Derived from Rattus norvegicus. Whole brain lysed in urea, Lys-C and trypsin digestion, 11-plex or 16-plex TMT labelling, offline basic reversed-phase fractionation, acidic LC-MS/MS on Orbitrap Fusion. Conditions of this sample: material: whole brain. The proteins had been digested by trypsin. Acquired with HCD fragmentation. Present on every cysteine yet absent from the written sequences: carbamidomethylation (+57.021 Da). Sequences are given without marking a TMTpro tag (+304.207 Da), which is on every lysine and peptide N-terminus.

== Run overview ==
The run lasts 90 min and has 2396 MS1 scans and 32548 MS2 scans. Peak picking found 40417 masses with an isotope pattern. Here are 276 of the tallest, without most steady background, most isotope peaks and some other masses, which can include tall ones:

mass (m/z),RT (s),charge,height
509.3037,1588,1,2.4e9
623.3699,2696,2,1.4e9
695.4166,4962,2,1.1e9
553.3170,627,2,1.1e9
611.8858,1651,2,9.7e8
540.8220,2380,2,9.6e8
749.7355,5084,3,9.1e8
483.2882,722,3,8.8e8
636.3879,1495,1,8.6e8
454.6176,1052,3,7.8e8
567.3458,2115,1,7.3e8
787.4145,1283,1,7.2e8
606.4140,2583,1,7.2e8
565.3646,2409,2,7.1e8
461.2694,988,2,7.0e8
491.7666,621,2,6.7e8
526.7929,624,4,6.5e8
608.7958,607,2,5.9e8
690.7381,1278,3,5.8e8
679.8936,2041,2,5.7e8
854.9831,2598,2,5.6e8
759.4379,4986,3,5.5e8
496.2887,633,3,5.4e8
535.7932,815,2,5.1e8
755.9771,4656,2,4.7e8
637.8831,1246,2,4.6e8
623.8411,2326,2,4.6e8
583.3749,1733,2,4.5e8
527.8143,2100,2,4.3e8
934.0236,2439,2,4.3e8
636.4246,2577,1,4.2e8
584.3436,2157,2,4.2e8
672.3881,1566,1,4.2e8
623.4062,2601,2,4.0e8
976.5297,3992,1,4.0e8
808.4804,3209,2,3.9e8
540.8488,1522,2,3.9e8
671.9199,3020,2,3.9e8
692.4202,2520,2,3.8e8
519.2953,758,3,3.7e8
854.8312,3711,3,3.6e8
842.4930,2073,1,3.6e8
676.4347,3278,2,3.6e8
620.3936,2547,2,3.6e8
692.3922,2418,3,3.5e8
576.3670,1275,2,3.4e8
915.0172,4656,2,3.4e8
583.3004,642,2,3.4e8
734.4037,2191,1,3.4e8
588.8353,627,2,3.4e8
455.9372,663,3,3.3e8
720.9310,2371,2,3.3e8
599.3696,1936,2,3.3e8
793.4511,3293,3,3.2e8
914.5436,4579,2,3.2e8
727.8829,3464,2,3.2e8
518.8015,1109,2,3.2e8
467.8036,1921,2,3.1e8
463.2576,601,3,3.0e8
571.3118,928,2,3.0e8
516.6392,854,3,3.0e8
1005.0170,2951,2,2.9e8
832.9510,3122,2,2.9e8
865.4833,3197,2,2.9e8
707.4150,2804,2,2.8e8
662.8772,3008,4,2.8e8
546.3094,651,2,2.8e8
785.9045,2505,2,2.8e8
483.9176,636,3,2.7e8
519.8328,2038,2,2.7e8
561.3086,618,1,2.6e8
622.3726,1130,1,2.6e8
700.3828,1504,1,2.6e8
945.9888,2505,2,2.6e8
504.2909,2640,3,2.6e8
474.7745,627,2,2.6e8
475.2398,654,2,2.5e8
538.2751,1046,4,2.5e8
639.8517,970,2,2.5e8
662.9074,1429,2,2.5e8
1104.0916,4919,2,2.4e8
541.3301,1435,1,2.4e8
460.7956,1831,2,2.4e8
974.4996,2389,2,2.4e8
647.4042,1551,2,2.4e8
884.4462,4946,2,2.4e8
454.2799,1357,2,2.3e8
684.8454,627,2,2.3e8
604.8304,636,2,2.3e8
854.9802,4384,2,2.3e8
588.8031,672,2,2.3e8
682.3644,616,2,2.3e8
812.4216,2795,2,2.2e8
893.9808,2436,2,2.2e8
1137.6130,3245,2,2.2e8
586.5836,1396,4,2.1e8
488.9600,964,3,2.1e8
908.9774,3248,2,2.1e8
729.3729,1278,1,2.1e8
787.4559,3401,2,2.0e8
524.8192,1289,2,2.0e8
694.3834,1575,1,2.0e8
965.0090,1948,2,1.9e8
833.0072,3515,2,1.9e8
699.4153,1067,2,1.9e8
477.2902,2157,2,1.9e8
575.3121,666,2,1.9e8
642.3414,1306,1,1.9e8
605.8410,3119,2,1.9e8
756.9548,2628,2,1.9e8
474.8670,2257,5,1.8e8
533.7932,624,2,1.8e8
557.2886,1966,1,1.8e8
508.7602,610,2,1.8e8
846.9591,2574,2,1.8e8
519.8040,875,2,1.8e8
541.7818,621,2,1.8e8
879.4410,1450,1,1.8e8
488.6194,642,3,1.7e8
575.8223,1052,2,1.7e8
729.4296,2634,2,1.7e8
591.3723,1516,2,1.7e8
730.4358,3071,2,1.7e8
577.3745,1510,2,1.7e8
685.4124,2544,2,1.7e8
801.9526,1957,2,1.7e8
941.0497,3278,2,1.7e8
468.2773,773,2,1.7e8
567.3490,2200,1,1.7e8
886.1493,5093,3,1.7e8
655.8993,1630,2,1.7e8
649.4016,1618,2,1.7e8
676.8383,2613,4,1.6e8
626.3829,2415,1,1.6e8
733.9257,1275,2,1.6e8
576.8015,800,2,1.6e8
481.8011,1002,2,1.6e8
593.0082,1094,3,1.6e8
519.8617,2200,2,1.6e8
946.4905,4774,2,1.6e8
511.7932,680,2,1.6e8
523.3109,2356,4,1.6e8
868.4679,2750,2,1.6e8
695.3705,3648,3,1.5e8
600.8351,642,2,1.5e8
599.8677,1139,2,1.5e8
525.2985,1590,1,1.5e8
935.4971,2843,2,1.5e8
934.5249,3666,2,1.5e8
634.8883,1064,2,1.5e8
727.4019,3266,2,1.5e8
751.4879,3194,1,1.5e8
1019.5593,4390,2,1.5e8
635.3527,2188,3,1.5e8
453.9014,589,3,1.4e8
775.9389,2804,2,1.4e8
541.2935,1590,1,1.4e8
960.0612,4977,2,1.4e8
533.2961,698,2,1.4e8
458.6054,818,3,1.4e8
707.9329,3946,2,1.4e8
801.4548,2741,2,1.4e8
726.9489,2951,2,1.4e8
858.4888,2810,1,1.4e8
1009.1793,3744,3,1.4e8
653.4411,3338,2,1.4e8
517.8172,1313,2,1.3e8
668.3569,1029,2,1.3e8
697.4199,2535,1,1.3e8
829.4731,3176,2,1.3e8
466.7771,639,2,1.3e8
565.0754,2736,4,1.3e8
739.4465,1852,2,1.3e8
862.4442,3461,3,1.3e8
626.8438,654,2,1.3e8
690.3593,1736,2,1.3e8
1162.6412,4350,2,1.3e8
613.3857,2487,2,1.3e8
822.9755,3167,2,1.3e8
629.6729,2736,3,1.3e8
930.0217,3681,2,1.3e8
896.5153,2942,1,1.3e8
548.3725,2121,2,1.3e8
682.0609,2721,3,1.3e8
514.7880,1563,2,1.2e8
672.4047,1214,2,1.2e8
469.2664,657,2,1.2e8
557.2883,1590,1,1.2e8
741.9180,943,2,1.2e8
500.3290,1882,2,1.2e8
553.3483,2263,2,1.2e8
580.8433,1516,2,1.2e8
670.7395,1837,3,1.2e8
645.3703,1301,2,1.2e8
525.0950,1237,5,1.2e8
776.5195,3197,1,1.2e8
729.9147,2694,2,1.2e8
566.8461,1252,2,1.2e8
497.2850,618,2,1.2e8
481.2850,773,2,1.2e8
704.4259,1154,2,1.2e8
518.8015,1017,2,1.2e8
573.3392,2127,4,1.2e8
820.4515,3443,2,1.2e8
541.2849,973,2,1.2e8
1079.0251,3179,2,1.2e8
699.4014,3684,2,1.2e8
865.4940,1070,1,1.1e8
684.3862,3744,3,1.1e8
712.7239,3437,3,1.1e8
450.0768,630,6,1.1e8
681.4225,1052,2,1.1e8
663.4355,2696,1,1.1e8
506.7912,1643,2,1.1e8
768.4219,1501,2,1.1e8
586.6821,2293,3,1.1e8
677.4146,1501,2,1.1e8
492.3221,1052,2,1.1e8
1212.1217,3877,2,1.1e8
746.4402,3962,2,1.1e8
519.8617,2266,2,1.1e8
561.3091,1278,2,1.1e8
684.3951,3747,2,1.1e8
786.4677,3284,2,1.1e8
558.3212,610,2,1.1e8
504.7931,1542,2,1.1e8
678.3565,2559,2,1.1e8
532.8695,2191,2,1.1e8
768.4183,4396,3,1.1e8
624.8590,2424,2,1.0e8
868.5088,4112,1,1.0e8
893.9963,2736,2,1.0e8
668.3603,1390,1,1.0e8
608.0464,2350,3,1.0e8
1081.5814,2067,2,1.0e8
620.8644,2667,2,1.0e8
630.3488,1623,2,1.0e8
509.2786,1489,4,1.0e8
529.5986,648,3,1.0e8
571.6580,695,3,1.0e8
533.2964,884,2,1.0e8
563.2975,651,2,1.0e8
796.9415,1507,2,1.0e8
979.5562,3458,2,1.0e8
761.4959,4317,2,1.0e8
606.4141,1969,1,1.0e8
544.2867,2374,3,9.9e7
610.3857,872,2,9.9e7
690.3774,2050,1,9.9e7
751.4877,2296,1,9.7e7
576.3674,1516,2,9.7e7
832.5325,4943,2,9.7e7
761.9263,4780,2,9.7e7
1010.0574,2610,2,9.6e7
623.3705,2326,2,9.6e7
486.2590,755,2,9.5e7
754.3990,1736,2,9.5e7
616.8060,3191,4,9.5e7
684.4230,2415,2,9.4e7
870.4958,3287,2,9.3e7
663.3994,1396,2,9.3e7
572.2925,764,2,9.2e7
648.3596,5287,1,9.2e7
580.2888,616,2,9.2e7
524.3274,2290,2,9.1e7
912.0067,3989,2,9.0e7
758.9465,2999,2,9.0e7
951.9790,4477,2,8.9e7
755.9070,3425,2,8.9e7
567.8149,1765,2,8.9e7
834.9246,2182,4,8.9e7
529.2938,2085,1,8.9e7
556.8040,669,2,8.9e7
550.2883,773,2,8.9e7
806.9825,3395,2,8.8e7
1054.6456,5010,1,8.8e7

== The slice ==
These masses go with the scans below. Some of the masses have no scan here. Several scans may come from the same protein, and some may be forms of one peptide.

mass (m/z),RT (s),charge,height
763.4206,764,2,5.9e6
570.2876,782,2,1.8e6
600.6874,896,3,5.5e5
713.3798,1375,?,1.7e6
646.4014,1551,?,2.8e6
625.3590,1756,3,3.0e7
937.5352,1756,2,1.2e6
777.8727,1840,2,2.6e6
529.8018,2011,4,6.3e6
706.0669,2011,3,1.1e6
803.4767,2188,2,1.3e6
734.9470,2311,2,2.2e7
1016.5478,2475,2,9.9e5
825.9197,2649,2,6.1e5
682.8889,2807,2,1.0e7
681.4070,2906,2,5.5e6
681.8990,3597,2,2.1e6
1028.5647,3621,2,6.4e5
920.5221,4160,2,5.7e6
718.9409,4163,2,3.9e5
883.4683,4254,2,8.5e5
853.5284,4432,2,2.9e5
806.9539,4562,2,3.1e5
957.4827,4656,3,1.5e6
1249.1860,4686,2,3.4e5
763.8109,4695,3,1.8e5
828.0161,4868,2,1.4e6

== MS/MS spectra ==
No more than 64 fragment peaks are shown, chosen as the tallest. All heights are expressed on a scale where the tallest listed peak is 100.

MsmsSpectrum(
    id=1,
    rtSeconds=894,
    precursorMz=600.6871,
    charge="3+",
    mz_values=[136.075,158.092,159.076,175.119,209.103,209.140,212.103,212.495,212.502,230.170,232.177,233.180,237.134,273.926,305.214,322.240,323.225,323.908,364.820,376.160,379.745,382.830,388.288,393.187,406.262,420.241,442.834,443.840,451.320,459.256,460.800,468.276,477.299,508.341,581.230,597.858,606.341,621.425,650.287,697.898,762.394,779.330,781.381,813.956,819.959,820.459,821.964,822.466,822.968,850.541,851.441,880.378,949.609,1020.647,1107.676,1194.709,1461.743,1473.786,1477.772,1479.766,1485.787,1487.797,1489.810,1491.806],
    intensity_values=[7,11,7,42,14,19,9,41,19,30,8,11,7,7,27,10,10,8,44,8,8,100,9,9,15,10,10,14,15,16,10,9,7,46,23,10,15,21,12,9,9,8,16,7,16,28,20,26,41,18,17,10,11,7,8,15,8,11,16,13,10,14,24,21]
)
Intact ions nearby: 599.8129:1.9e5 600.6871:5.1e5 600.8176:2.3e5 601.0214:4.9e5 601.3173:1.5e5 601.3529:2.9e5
Explained peaks: 175.12 y1 | 850.54 y5 | 949.61 y6 | 1020.65 y7 | 1107.68 y8 | 1194.71 y9 | 597.86 y9++ | 697.90 y11++ | 406.26 b1 | 477.30 b2 | 606.34 b3 | 851.44 b6 | 158.09 y1-NH3 | 762.39 b5-H2O | 305.21 cleaved tag
Best match: TAESSAVAATKR 0.99
Protein: NADH dehydrogenase [ubiquinone] 1 alpha subcomplex subunit 7 (Ndufa7, F7FE81)

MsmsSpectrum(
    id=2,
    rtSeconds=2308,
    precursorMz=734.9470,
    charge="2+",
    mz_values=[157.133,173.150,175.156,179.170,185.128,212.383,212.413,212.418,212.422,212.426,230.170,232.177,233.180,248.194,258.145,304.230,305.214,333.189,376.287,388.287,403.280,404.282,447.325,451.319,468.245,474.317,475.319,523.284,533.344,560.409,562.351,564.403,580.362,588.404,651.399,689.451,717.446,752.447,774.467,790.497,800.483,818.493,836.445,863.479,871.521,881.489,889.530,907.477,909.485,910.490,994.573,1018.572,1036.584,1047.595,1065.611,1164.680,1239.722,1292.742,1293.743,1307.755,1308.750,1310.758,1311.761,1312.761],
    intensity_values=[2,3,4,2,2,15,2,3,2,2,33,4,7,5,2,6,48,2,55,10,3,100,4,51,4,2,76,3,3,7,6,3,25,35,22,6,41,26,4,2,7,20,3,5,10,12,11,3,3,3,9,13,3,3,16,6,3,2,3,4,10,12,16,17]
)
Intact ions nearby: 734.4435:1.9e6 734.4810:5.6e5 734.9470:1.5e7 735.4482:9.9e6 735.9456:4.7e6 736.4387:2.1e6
Explained peaks: 451.32 y1 | 580.36 y2 | 651.40 y3 | 752.45 y4 | 881.49 y5 | 994.57 y6 | 1065.61 y7 | 404.28 b1 | 475.32 b2 | 588.40 b3 | 717.45 b4 | 818.49 b5 | 889.53 b6 | 1018.57 b7 | 562.35 y2-H2O | 863.48 y5-H2O | 1047.60 y7-H2O | 800.48 b5-H2O | 871.52 b6-H2O | 376.29 a1 | 447.33 a2 | 560.41 a3 | 689.45 a4 | 790.50 a5 | 157.13 internal-AL-CO | 185.13 internal-AL | 305.21 cleaved tag
Best match: VALETAEK 0.99
Protein: Active breakpoint cluster region-related protein (Abr, A0A0G2JTR4)

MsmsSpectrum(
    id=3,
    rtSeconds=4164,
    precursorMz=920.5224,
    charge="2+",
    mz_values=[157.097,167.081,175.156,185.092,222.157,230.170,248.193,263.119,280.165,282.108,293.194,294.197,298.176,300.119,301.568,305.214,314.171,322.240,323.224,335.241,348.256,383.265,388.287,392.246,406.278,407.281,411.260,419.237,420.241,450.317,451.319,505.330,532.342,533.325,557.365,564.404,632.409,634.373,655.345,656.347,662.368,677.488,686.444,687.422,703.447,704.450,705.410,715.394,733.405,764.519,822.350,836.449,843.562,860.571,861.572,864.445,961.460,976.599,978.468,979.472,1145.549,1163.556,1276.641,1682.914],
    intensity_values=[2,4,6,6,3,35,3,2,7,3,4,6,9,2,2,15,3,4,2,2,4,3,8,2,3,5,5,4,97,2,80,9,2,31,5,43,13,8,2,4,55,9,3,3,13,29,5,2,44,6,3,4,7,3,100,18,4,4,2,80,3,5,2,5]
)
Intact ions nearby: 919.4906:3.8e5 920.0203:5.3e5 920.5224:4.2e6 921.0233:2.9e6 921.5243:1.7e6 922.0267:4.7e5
Explained peaks: 451.32 y1 | 564.40 y2 | 677.49 y3 | 764.52 y4 | 861.57 y5 | 976.60 y6 | 420.24 b1 | 533.33 b2 | 662.37 b3 | 733.41 b4 | 864.45 b5 | 979.47 b6 | 1163.56 b8 | 1276.64 b9 | 843.56 y5-H2O | 715.39 b4-H2O | 961.46 b6-H2O | 1145.55 b8-H2O | 392.25 a1 | 505.33 a2 | 634.37 a3 | 705.41 a4 | 836.45 a5 | 157.10 internal-PS-CO | 167.08 internal-PS-H2O | 185.09 internal-PS | 280.17 internal-PSI-H2O | 282.11 internal-DPS-H2O | 298.18 internal-PSI | 300.12 internal-DPS | 314.17 internal-IEA | 411.26 internal-PSIL | 305.21 cleaved tag
Best match: DIEAMDPSILK 0.99
Protein: Vesicle-fusing ATPase (Nsf, Q9QUL6)

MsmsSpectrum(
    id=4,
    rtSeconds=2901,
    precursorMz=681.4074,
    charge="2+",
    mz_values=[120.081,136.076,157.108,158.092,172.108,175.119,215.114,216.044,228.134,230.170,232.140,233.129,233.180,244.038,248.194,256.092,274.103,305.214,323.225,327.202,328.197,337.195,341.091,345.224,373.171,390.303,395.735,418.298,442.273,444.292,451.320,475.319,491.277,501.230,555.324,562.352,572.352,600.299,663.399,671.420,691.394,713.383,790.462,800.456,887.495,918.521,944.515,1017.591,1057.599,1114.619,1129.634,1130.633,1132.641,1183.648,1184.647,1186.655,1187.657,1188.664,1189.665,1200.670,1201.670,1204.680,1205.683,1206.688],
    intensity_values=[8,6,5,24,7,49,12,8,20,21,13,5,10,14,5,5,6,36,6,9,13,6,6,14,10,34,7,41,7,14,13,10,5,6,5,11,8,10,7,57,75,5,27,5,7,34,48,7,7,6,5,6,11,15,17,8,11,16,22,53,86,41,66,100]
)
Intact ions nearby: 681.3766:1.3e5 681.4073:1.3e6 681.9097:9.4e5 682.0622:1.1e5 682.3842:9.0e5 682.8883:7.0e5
Explained peaks: 175.12 y1 | 232.14 y2 | 345.22 y3 | 444.29 y4 | 572.35 y5 | 671.42 y6 | 800.46 y7 | 887.50 y8 | 944.52 y9 | 418.30 b1 | 475.32 b2 | 562.35 b3 | 691.39 b4 | 790.46 b5 | 918.52 b6 | 1017.59 b7 | 157.11 y1-H2O | 158.09 y1-NH3 | 215.11 y2-NH3 | 328.20 y3-NH3 | 555.32 y5-NH3 | 390.30 a1 | 663.40 a4 | 228.13 internal-VQ | 256.09 internal-GSE-H2O | 274.10 internal-GSE | 327.20 internal-VQV | 373.17 internal-GSEV | 305.21 cleaved tag
Best match: IGSEVQVLGR 0.99
Protein: HECT domain E3 ubiquitin protein ligase 4 (Hectd4, A0A8I5ZZM0)

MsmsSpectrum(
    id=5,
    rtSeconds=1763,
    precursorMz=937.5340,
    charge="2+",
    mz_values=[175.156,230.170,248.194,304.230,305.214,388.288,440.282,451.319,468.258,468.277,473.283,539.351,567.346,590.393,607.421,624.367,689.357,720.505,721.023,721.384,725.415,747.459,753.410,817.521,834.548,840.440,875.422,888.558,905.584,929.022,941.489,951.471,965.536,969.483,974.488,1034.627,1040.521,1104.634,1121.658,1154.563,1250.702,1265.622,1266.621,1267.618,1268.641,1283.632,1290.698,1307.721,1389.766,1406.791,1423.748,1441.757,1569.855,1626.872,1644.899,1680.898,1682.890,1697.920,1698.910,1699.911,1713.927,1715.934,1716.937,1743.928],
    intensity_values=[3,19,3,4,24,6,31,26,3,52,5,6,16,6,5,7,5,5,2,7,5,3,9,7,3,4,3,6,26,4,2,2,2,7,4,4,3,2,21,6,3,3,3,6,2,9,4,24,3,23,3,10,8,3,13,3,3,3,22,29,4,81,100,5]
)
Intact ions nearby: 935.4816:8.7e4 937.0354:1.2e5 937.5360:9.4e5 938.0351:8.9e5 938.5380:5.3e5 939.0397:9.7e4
Explained peaks: 451.32 y1 | 607.42 y2 | 720.51 y3 | 834.55 y4 | 905.58 y5 | 1034.63 y6 | 1121.66 y7 | 1250.70 y8 | 1307.72 y9 | 1406.79 y10 | 468.28 b1 | 567.35 b2 | 624.37 b3 | 753.41 b4 | 840.44 b5 | 969.48 b6 | 1040.52 b7 | 1154.56 b8 | 1423.75 b10 | 590.39 y2-NH3 | 817.52 y4-NH3 | 888.56 y5-NH3 | 1104.63 y7-NH3 | 1290.70 y9-NH3 | 1389.77 y10-NH3 | 951.47 b6-H2O | 440.28 a1 | 539.35 a2 | 725.42 a4 | 941.49 a6 | 929.02 prec-NH3++ | 305.21 cleaved tag
Best match: YVGESEANIRK 0.99
Protein: Vesicle-fusing ATPase (Nsf, Q9QUL6)

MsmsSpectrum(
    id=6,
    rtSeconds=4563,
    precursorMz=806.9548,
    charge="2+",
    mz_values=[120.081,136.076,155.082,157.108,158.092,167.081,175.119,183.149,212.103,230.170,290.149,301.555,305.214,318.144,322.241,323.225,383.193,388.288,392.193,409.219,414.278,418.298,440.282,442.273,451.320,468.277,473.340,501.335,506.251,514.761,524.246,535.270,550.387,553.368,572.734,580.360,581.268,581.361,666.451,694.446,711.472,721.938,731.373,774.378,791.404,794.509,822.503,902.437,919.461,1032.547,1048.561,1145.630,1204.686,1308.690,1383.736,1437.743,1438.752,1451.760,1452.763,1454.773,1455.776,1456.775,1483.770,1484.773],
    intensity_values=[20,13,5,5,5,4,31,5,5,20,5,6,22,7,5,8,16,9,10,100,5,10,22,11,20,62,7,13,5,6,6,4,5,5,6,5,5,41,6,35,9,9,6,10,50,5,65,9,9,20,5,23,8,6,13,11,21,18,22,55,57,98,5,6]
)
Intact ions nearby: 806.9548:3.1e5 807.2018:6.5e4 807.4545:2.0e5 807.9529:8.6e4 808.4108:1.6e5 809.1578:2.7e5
Explained peaks: 175.12 y1 | 409.22 y3 | 524.25 y4 | 581.27 y5 | 791.40 y7 | 919.46 y8 | 1032.55 y9 | 1145.63 y10 | 468.28 b1 | 581.36 b2 | 694.45 b3 | 822.50 b4 | 1204.69 b8 | 157.11 y1-H2O | 158.09 y1-NH3 | 392.19 y3-NH3 | 774.38 y7-NH3 | 902.44 y8-NH3 | 440.28 a1 | 553.37 a2 | 666.45 a3 | 794.51 a4 | 383.19 internal-PLGD | 120.08 immonium F | 136.08 immonium Y | 305.21 cleaved tag
Best match: YLLQPLGDFSR 0.99
Protein: Protein MON2 homolog (Mon2, D3ZCG3)

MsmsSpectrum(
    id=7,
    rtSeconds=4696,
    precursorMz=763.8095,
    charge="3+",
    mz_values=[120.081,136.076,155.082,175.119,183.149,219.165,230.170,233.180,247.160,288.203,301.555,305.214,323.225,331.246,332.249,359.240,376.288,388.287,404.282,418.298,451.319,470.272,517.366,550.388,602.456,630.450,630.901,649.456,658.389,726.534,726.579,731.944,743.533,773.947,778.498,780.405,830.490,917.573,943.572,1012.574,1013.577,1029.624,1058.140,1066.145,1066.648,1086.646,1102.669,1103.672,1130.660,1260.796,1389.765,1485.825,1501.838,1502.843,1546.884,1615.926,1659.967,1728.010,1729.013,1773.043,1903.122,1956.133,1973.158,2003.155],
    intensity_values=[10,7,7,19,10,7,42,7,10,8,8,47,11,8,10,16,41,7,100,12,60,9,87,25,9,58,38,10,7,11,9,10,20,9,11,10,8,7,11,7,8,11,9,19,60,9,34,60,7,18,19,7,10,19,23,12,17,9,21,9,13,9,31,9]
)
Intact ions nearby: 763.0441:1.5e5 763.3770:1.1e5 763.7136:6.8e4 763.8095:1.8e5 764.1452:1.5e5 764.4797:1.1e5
Explained peaks: 451.32 y1 | 550.39 y2 | 649.46 y3 | 778.50 y4 | 1260.80 y9 | 630.90 y9++ | 1546.88 y13 | 773.95 y13++ | 1659.97 y14 | 830.49 y14++ | 1773.04 y15 | 943.57 y16++ | 404.28 b1 | 517.37 b2 | 630.45 b3 | 743.53 b4 | 1029.62 b8 | 1086.65 b9 | 917.57 y5-NH3 | 376.29 a1 | 602.46 a3 | 305.21 cleaved tag
Best match: VLIIGGGDGGVLREVVK 0.99
Protein: Spermidine synthase (Srm, M0RCX8)

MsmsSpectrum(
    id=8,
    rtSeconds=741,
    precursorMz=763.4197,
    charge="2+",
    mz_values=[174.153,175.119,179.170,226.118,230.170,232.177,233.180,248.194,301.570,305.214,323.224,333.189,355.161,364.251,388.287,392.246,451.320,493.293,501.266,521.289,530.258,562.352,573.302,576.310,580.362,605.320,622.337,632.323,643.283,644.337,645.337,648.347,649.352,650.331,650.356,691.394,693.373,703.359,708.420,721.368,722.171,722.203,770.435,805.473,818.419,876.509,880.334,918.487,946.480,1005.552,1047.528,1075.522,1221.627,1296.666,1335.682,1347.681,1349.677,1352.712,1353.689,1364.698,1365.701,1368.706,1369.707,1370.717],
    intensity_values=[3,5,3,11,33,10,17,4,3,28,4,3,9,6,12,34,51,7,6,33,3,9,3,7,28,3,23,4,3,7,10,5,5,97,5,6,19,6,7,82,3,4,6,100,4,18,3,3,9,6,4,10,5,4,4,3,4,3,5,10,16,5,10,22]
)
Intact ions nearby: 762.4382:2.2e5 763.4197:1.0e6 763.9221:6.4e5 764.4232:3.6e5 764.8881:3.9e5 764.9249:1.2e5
Explained peaks: 451.32 y1 | 580.36 y2 | 708.42 y3 | 805.47 y4 | 876.51 y5 | 1005.55 y6 | 392.25 b1 | 521.29 b2 | 650.33 b3 | 721.37 b4 | 818.42 b5 | 946.48 b6 | 1075.52 b7 | 562.35 y2-H2O | 691.39 y3-NH3 | 632.32 b3-H2O | 703.36 b4-H2O | 364.25 a1 | 493.29 a2 | 622.34 a3 | 693.37 a4 | 918.49 a6 | 1047.53 a7 | 226.12 internal-PQ | 355.16 internal-PQE | 305.21 cleaved tag
Best match: SEEAPQEK 0.99
Protein: Regulating synaptic membrane exocytosis protein 2 (Rims2, Q9JIS1)

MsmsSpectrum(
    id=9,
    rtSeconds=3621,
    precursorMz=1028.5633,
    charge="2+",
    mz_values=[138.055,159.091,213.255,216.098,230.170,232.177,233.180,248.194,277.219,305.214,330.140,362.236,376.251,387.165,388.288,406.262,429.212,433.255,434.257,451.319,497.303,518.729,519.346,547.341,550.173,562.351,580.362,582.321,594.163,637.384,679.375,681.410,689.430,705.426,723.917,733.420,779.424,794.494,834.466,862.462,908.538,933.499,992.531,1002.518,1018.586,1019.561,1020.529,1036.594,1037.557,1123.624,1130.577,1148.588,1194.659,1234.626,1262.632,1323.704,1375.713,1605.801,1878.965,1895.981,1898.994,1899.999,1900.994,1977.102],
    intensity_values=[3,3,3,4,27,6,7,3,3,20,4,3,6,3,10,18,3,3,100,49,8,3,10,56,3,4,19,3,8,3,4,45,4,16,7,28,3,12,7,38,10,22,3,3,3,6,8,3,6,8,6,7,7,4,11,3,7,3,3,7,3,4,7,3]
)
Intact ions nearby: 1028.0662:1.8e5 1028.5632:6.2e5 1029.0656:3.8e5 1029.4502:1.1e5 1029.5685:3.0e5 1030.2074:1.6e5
Explained peaks: 451.32 y1 | 580.36 y2 | 681.41 y3 | 794.49 y4 | 908.54 y5 | 1036.59 y6 | 1123.62 y7 | 1194.66 y8 | 1323.70 y9 | 434.26 b1 | 547.34 b2 | 733.42 b3 | 862.46 b4 | 933.50 b5 | 1020.53 b6 | 1148.59 b7 | 1262.63 b8 | 1375.71 b9 | 1605.80 b11 | 562.35 y2-H2O | 1018.59 y6-H2O | 1002.52 b6-H2O | 1130.58 b7-H2O | 406.26 a1 | 519.35 a2 | 705.43 a3 | 834.47 a4 | 992.53 a6 | 1019.56 prec-H2O++ | 216.10 internal-SQ | 330.14 internal-SQN | 387.17 internal-WEA | 429.21 internal-LWE | 159.09 immonium W | 305.21 cleaved tag
Best match: ELWEASQNITEK 0.99
Protein: Mitochondrial translation release factor in rescue (Mtrfr, A6J104)

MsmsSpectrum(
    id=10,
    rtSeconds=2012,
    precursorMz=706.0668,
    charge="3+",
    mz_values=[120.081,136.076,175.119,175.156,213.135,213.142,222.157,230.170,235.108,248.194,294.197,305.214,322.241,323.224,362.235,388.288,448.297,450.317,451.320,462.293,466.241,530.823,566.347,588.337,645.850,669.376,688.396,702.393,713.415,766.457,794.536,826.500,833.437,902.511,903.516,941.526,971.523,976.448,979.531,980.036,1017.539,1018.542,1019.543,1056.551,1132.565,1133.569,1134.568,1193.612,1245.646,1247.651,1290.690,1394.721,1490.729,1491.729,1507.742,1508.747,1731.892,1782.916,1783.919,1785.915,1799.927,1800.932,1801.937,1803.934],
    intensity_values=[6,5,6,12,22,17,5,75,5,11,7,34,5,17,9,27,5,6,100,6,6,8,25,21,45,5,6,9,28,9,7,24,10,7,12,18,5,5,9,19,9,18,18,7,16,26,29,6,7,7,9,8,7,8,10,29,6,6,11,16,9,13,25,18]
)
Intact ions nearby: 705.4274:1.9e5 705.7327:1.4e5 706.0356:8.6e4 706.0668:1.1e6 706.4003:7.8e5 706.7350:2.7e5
Explained peaks: 451.32 y1 | 566.35 y2 | 713.42 y3 | 826.50 y4 | 941.53 y5 | 1056.55 y6 | 1193.61 y7 | 362.24 b1 | 794.54 b2 | 462.29 b3++ | 530.82 b4++ | 588.34 b5++ | 1290.69 b6 | 645.85 b6++ | 702.39 b7++ | 833.44 b9++ | 120.08 immonium F | 305.21 cleaved tag
Best match: GKEHDDIFDK 0.99
Protein: Dynamin-like GTPase OPA1, mitochondrial (Opa1, Q2TA68)

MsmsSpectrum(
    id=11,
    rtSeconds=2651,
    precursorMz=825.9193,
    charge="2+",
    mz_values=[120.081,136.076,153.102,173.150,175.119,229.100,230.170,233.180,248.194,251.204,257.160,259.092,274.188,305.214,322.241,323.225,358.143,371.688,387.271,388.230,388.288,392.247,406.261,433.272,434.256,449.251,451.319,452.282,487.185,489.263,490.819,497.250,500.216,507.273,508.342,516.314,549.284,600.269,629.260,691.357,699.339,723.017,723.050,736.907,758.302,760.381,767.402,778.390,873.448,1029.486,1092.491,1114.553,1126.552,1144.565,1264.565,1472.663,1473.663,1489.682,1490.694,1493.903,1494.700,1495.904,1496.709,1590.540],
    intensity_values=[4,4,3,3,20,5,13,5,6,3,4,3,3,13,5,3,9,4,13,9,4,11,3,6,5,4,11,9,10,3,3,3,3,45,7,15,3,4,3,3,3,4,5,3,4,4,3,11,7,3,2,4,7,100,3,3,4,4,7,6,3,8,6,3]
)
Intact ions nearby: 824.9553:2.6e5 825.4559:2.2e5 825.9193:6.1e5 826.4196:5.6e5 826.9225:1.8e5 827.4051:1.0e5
Explained peaks: 175.12 y1 | 274.19 y2 | 387.27 y3 | 516.31 y4 | 873.45 y7 | 1144.57 y10 | 392.25 b1 | 507.27 b2 | 691.36 b4 | 778.39 b5 | 1264.57 b9 | 257.16 y2-NH3 | 1126.55 y10-H2O | 489.26 b2-H2O | 760.38 b5-H2O | 229.10 internal-PM | 259.09 internal-EE | 358.14 internal-PME | 487.19 internal-PMEE | 500.22 internal-PSSPM | 600.27 internal-PMEEI | 629.26 internal-PSSPME | 699.34 internal-PMEEIV | 305.21 cleaved tag
Best match: SDPSSPMEEIVR 0.99
Protein: Voltage-gated potassium channel subunit beta-3 (Kcnab3, Q63494)

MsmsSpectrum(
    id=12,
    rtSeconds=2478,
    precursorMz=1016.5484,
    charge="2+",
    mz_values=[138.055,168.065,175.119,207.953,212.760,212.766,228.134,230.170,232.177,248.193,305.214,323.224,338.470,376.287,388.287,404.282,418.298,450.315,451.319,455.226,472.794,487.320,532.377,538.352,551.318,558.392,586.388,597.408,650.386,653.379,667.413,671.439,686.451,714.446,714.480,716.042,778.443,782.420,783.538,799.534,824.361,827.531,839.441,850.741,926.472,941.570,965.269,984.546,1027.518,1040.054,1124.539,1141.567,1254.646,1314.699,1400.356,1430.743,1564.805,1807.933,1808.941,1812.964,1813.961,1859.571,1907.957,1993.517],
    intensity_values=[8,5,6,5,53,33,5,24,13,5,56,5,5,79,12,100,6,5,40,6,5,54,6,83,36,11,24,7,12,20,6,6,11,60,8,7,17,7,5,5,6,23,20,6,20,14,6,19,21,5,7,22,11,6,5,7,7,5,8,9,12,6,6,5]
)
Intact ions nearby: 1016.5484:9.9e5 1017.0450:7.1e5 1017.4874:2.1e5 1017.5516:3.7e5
Explained peaks: 451.32 y1 | 538.35 y2 | 653.38 y3 | 782.42 y4 | 839.44 y5 | 926.47 y6 | 1027.52 y7 | 1141.57 y8 | 1254.65 y9 | 404.28 b1 | 551.32 b2 | 650.39 b3 | 778.44 b4 | 455.23 y6-NH3++ | 1124.54 y8-NH3 | 1564.81 y12-CH4SO | 487.32 b2-CH4SO | 586.39 b3-CH4SO | 714.45 b4-CH4SO | 827.53 b5-CH4SO | 941.57 b6-CH4SO | 1430.74 b11-CH4SO | 376.29 a1 | 984.55 prec-CH4SO++ | 228.13 internal-VQ | 305.21 cleaved tag
Best match: VM(ox)VQINTSGEDSK 0.99
Protein: Pyridoxal phosphate homeostasis protein (Plpbp, A0ABK0LN13)

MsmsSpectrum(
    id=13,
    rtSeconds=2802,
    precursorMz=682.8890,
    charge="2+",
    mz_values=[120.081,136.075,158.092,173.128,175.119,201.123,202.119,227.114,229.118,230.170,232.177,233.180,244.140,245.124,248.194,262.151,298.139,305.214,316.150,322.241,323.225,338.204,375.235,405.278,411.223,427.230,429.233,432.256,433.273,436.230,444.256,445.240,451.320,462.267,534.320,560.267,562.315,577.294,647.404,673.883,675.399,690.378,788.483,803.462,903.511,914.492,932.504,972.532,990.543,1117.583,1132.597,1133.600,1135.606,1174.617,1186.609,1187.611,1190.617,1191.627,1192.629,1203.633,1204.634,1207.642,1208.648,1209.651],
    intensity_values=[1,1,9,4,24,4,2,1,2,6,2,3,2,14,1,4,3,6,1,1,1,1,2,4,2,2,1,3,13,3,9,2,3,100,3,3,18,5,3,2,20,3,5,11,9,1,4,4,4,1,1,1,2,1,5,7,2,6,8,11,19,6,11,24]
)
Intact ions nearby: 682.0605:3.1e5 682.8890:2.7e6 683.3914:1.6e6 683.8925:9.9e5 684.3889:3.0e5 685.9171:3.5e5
Explained peaks: 175.12 y1 | 262.15 y2 | 375.24 y3 | 462.27 y4 | 577.29 y5 | 690.38 y6 | 803.46 y7 | 932.50 y8 | 433.27 b1 | 562.32 b2 | 675.40 b3 | 788.48 b4 | 903.51 b5 | 990.54 b6 | 158.09 y1-NH3 | 244.14 y2-H2O | 245.12 y2-NH3 | 444.26 y4-H2O | 445.24 y4-NH3 | 560.27 y5-NH3 | 914.49 y8-H2O | 972.53 b6-H2O | 405.28 a1 | 534.32 a2 | 647.40 a3 | 673.88 prec-H2O++ | 173.13 internal-SI-CO | 201.12 internal-SI | 229.12 internal-ID | 298.14 internal-IDS-H2O | 316.15 internal-IDS | 429.23 internal-LIDS | 305.21 cleaved tag
Best match: QELIDSISR 0.99
Protein: Protein Shroom2 (Shroom2, Q7TP36)

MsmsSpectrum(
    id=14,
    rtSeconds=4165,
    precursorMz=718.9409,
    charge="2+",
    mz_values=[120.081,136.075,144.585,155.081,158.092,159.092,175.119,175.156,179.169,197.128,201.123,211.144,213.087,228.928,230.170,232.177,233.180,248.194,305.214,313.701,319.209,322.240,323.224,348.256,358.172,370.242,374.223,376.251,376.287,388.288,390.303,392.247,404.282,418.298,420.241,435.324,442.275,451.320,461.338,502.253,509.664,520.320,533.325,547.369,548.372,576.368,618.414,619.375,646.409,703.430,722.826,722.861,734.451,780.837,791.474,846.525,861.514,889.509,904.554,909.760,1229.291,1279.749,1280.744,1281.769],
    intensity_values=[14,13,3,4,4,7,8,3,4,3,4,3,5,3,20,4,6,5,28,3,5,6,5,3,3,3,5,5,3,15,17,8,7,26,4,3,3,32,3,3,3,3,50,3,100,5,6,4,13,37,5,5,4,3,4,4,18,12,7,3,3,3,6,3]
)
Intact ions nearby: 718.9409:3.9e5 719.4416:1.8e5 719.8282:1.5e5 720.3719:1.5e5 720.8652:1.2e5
Explained peaks: 451.32 y1 | 548.37 y2 | 734.45 y3 | 791.47 y4 | 904.55 y5 | 418.30 b1 | 533.33 b2 | 646.41 b3 | 703.43 b4 | 889.51 b5 | 390.30 a1 | 618.41 a3 | 861.51 a5 | 159.09 immonium W | 305.21 cleaved tag
Best match: LDLGWPK 0.98
Protein: NHL repeat-containing protein 3 (Nhlrc3, A6JV97)

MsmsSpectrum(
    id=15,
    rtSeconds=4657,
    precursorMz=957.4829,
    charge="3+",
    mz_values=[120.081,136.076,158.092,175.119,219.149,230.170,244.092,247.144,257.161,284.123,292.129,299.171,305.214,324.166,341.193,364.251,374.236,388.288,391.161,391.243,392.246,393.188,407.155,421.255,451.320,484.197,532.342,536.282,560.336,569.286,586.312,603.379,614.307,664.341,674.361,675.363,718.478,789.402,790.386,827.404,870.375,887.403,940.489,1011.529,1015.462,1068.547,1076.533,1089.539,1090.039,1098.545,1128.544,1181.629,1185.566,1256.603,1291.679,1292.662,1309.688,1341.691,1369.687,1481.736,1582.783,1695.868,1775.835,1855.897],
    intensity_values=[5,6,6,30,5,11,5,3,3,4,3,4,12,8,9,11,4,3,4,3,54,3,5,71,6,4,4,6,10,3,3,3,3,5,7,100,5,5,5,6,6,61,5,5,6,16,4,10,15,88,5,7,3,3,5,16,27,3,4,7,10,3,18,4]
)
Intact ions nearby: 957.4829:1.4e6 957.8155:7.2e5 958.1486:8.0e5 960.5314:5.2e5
Explained peaks: 175.12 y1 | 421.26 y3 | 536.28 y4 | 664.34 y5 | 827.40 y6 | 940.49 y7 | 1011.53 y8 | 1068.55 y9 | 1181.63 y10 | 1309.69 y11 | 1481.74 y13 | 1582.78 y14 | 1695.87 y15 | 1855.90 y16 | 1098.55 y19++ | 392.25 b1 | 560.34 b3 | 675.36 b4 | 158.09 y1-NH3 | 257.16 y2-NH3 | 1291.68 y11-H2O | 1292.66 y11-NH3 | 1089.54 y19-H2O++ | 1090.04 y19-NH3++ | 364.25 a1 | 532.34 a3 | 219.15 internal-FV-CO | 244.09 internal-DQ | 247.14 internal-FV | 284.12 internal-PAD | 292.13 internal-YQ | 299.17 internal-QLG | 341.19 internal-PSR | 391.16 internal-QDF | 407.16 internal-YQD | 614.31 internal-PSRCI | 120.08 immonium F | 136.08 immonium Y | 305.21 cleaved tag
Best match: SPADPSRCITGDQLGALYQDFVR 0.99
Protein: Gamma-enolase (Eno2, P07323)

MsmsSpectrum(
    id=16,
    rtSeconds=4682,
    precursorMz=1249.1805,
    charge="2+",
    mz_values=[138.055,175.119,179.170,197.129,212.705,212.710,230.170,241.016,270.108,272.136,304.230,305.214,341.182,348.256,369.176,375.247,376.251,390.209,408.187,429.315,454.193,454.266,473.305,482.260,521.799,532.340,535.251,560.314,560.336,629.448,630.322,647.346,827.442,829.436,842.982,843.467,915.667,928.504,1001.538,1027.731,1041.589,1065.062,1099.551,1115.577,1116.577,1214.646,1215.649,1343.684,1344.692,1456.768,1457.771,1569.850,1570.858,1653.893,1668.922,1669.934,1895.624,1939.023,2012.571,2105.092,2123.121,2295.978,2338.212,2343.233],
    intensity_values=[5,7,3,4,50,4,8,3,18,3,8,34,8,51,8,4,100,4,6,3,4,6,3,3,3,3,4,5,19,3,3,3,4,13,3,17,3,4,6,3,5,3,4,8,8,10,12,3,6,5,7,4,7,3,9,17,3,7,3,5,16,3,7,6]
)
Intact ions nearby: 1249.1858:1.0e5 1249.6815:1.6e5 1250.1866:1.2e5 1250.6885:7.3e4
Explained peaks: 175.12 y1 | 390.21 y3 | 560.31 y5 | 647.35 y6 | 843.47 y8 | 1001.54 y10 | 1115.58 y11 | 1214.65 y12 | 1343.68 y13 | 1456.77 y14 | 1569.85 y15 | 1668.92 y16 | 376.25 b1 | 473.31 b2 | 560.34 b3 | 829.44 b6 | 928.50 b7 | 1041.59 b8 | 272.14 y2-NH3 | 630.32 y6-NH3 | 2105.09 y21-NH3 | 348.26 a1 | 532.34 a3 | 197.13 internal-PV | 270.11 internal-PGD | 341.18 internal-PVSG | 369.18 internal-PGDV | 454.19 internal-PSPGD | 454.27 internal-PVSGL | 482.26 internal-PGDVL | 305.21 cleaved tag | 1116.58 y11 iso1 | 1215.65 y12 iso1 | 1457.77 y14 iso1 | 1669.93 y16 iso1
Best match: APSPGDVLLEVNGTPVSGLTNR 0.99
Protein: Membrane-associated guanylate kinase, WW and PDZ domain-containing protein 3 (Magi3, Q9JK71)

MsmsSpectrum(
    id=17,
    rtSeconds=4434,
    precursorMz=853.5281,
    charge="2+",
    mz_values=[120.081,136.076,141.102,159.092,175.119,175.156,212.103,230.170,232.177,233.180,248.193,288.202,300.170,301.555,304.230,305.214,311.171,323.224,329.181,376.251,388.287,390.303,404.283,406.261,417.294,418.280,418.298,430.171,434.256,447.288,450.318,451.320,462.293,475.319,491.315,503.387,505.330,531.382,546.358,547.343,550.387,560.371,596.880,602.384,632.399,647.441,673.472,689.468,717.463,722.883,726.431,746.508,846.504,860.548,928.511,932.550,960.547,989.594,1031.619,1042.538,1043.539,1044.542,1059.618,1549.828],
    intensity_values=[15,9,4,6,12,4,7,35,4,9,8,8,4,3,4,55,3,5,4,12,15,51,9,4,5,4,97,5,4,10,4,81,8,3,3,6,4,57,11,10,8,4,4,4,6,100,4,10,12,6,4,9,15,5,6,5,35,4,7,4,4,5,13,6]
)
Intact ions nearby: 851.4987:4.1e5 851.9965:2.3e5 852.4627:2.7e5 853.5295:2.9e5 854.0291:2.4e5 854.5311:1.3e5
Explained peaks: 451.32 y1 | 550.39 y2 | 647.44 y3 | 746.51 y4 | 860.55 y5 | 989.59 y6 | 418.30 b1 | 531.38 b2 | 717.46 b3 | 846.50 b4 | 960.55 b5 | 1059.62 b6 | 390.30 a1 | 503.39 a2 | 689.47 a3 | 932.55 a5 | 1031.62 a6 | 300.17 internal-LW | 311.17 internal-NVP | 430.17 internal-WEN | 159.09 immonium W | 305.21 cleaved tag
Best match: ILWENVPVK 0.99
Protein: Galactocerebrosidase (Galc, G3V6H1)

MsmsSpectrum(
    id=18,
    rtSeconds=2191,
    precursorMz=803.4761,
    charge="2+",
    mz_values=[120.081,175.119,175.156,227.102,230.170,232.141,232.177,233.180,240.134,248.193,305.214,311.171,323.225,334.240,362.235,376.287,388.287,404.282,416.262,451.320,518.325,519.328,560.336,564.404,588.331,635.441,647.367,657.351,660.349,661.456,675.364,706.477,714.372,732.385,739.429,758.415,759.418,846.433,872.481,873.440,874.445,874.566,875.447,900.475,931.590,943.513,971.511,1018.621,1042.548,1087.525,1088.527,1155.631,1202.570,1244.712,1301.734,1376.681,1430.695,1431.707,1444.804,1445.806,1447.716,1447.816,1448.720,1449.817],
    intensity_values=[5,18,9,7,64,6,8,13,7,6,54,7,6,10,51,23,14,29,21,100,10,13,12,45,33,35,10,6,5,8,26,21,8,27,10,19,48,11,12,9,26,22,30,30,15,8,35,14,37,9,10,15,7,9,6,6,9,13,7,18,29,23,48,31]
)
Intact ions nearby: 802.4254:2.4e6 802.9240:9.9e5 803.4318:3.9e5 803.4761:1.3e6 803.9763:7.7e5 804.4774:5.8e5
Explained peaks: 451.32 y1 | 564.40 y2 | 635.44 y3 | 706.48 y4 | 874.57 y6 | 931.59 y7 | 1018.62 y8 | 1244.71 y10 | 362.24 b1 | 588.33 b3 | 675.36 b4 | 732.39 b5 | 900.48 b7 | 971.51 b8 | 1042.55 b9 | 1155.63 b10 | 657.35 b4-H2O | 714.37 b5-H2O | 334.24 a1 | 560.34 a3 | 647.37 a4 | 872.48 a7 | 943.51 a8 | 227.10 internal-PE | 240.13 internal-PAA | 311.17 internal-PAAA | 305.21 cleaved tag
Best match: GPESGPAAALK 0.99
Protein: SH3 and multiple ankyrin repeat domains protein 2 (Shank2, Q9QX74)

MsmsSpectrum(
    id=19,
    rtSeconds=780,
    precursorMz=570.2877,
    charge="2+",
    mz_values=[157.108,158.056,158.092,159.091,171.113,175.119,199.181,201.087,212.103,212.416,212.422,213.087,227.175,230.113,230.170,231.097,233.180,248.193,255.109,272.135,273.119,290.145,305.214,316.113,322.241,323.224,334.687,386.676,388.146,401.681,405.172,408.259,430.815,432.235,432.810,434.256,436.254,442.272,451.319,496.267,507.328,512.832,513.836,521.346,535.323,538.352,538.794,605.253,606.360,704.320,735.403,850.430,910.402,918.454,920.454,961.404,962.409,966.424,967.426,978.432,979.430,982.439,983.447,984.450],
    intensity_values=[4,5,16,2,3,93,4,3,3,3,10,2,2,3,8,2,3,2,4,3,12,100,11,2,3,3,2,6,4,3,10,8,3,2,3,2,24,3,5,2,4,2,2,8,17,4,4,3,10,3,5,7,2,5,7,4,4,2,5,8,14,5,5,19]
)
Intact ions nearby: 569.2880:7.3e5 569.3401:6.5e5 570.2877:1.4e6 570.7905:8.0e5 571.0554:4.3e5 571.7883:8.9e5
Explained peaks: 175.12 y1 | 290.15 y2 | 405.17 y3 | 605.25 y5 | 704.32 y6 | 436.25 b1 | 535.32 b2 | 606.36 b3 | 735.40 b4 | 850.43 b5 | 157.11 y1-H2O | 158.09 y1-NH3 | 272.14 y2-H2O | 273.12 y2-NH3 | 388.15 y3-NH3 | 408.26 a1 | 507.33 a2 | 171.11 internal-VA | 201.09 internal-AE | 316.11 internal-AED | 305.21 cleaved tag
Best match: MVAEDDR 0.98
Protein: Protein MON2 homolog (Mon2, D3ZCG3)

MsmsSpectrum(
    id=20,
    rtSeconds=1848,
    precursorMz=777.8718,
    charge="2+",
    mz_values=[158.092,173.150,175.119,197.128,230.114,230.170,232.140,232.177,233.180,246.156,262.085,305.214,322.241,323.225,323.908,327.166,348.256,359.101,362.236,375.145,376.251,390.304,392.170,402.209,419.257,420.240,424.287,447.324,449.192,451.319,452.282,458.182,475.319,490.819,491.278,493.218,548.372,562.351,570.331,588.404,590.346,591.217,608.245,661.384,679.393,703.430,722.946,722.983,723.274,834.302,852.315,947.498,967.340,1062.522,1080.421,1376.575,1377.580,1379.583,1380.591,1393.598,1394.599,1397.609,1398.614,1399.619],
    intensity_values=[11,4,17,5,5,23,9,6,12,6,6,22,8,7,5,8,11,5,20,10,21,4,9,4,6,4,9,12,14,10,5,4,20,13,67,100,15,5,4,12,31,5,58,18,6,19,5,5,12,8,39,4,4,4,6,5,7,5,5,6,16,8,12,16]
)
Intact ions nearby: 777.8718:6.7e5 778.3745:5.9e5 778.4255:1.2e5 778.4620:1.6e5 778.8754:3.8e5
Explained peaks: 175.12 y1 | 232.14 y2 | 392.17 y3 | 493.22 y4 | 608.25 y5 | 723.27 y6 | 852.32 y7 | 967.34 y8 | 1080.42 y9 | 362.24 b1 | 475.32 b2 | 588.40 b3 | 703.43 b4 | 947.50 b6 | 1062.52 b7 | 158.09 y1-NH3 | 375.15 y3-NH3 | 591.22 y5-NH3 | 834.30 y7-H2O | 447.32 a2 | 262.09 internal-TC | 305.21 cleaved tag
Best match: GLLDEDDTCGR 0.99
Protein: Junction plakoglobin (Jup, Q6P0K8)

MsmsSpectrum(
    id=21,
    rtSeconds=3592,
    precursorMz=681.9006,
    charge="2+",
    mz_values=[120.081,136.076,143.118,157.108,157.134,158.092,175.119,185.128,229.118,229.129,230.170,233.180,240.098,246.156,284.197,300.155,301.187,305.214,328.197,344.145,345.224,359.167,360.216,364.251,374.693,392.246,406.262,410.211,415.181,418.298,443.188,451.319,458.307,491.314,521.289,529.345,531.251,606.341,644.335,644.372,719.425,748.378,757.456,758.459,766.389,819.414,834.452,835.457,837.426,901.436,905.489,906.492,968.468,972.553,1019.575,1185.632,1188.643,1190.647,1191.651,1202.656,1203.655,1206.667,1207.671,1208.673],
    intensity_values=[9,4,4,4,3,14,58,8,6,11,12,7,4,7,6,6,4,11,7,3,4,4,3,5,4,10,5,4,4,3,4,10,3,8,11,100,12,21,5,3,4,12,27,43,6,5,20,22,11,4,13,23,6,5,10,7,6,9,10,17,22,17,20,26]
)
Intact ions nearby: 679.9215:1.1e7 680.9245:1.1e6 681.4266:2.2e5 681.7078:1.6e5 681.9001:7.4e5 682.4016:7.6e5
Explained peaks: 175.12 y1 | 246.16 y2 | 345.22 y3 | 458.31 y4 | 529.35 y5 | 644.37 y6 | 757.46 y7 | 392.25 b1 | 491.31 b2 | 606.34 b3 | 719.43 b4 | 834.45 b5 | 905.49 b6 | 157.11 y1-H2O | 158.09 y1-NH3 | 229.13 y2-NH3 | 328.20 y3-NH3 | 364.25 a1 | 157.13 internal-AL-CO | 185.13 internal-AL | 229.12 internal-DL | 284.20 internal-ALV | 300.16 internal-LDA | 344.15 internal-DLD | 415.18 internal-DLDA | 305.21 cleaved tag | 835.46 b5 iso1
Best match: SVDLDALVAR 0.99
Protein: CD2-associated protein (Cd2ap, F1LRS8)

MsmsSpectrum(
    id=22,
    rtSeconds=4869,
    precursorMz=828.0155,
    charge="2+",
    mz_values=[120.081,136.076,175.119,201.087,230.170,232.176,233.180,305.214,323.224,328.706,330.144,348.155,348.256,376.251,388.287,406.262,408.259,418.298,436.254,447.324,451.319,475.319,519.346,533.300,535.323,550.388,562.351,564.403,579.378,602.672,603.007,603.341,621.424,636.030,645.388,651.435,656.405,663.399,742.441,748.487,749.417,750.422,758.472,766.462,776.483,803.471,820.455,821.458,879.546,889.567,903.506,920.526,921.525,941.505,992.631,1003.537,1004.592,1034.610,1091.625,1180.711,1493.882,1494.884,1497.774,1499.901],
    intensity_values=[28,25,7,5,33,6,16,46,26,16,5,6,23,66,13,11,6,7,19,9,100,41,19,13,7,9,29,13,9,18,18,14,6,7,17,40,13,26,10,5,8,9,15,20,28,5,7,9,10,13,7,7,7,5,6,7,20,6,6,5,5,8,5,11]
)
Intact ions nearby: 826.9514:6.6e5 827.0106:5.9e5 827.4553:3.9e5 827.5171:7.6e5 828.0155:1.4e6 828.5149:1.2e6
Explained peaks: 451.32 y1 | 564.40 y2 | 651.44 y3 | 766.46 y4 | 879.55 y5 | 992.63 y6 | 1180.71 y8 | 376.25 b1 | 475.32 b2 | 562.35 b3 | 663.40 b4 | 776.48 b5 | 889.57 b6 | 1004.59 b7 | 1091.63 b8 | 645.39 b4-H2O | 758.47 b5-H2O | 348.26 a1 | 447.32 a2 | 748.49 a5 | 305.21 cleaved tag
Best match: AVSTLIDSLK 0.99
Protein: Protein MON2 homolog (Mon2, D3ZCG3)

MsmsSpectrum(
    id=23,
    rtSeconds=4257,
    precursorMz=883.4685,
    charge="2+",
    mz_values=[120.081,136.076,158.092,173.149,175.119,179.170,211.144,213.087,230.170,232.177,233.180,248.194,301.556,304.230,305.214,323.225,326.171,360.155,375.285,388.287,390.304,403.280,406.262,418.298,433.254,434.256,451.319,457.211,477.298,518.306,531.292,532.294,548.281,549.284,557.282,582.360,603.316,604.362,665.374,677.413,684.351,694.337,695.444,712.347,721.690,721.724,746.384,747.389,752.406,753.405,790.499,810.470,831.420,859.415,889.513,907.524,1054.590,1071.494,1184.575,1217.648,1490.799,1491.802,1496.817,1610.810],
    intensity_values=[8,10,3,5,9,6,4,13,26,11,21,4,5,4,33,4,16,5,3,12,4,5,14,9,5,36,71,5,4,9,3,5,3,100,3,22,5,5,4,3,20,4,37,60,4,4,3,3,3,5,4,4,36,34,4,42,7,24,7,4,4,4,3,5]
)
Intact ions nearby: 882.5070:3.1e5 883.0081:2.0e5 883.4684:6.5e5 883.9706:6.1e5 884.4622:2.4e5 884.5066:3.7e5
Explained peaks: 451.32 y1 | 582.36 y2 | 695.44 y3 | 810.47 y4 | 907.52 y5 | 1054.59 y6 | 1217.65 y7 | 434.26 b1 | 549.28 b2 | 712.35 b3 | 859.42 b4 | 1071.49 b6 | 1184.58 b7 | 889.51 y5-H2O | 694.34 b3-H2O | 406.26 a1 | 684.35 a3 | 831.42 a4 | 213.09 internal-PD | 326.17 internal-PDL | 360.16 internal-FPD | 457.21 internal-PDLM | 120.08 immonium F | 136.08 immonium Y | 305.21 cleaved tag
Best match: EDYFPDLMK 0.99
Protein: Actin-histidine N-methyltransferase (Setd3, G3V6U9)

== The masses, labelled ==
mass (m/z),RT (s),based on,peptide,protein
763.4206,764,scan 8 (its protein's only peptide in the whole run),SEEAPQEK,Rims2 (rests on one peptide)
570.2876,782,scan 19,MVAEDDR,Mon2
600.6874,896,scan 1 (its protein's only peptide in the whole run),TAESSAVAATKR,Ndufa7 (rests on one peptide)
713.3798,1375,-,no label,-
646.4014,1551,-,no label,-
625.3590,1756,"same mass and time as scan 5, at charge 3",YVGESEANIRK,Nsf
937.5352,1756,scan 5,YVGESEANIRK,Nsf
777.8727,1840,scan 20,GLLDEDDTCGR,Jup
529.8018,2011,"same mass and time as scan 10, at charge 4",GKEHDDIFDK,Opa1
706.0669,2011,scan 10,GKEHDDIFDK,Opa1
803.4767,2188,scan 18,GPESGPAAALK,Shank2
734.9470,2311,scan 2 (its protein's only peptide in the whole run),VALETAEK,Abr (rests on one peptide)
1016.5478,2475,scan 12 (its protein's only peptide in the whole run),VM(ox)VQINTSGEDSK,Plpbp (rests on one peptide)
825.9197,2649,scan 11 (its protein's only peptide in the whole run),SDPSSPMEEIVR,Kcnab3 (rests on one peptide)
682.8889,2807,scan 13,QELIDSISR,Shroom2
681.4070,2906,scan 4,IGSEVQVLGR,Hectd4
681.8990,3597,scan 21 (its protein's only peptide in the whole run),SVDLDALVAR,Cd2ap (rests on one peptide)
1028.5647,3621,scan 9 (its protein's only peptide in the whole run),ELWEASQNITEK,Mtrfr (rests on one peptide)
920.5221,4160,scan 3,DIEAMDPSILK,Nsf
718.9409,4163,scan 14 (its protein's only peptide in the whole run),LDLGWPK,Nhlrc3 (rests on one peptide)
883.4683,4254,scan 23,EDYFPDLMK,Setd3
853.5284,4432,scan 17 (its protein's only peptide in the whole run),ILWENVPVK,Galc (rests on one peptide)
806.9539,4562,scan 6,YLLQPLGDFSR,Mon2
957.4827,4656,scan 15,SPADPSRCITGDQLGALYQDFVR,Eno2
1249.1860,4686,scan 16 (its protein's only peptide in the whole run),APSPGDVLLEVNGTPVSGLTNR,Magi3 (rests on one peptide)
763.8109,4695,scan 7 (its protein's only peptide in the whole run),VLIIGGGDGGVLREVVK,Srm (rests on one peptide)
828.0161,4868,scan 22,AVSTLIDSLK,Mon2

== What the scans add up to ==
- Scans 3 and 5: 2 peptides of Vesicle-fusing ATPase (Nsf, Q9QUL6). These scans cover residues 151-161 and 294-304 of its 744 residues.
- Scans 6, 19 and 22: 3 peptides of Protein MON2 homolog (Mon2, D3ZCG3). These scans cover residues 180-186, 1129-1139 and 1646-1655 of its 1715 residues.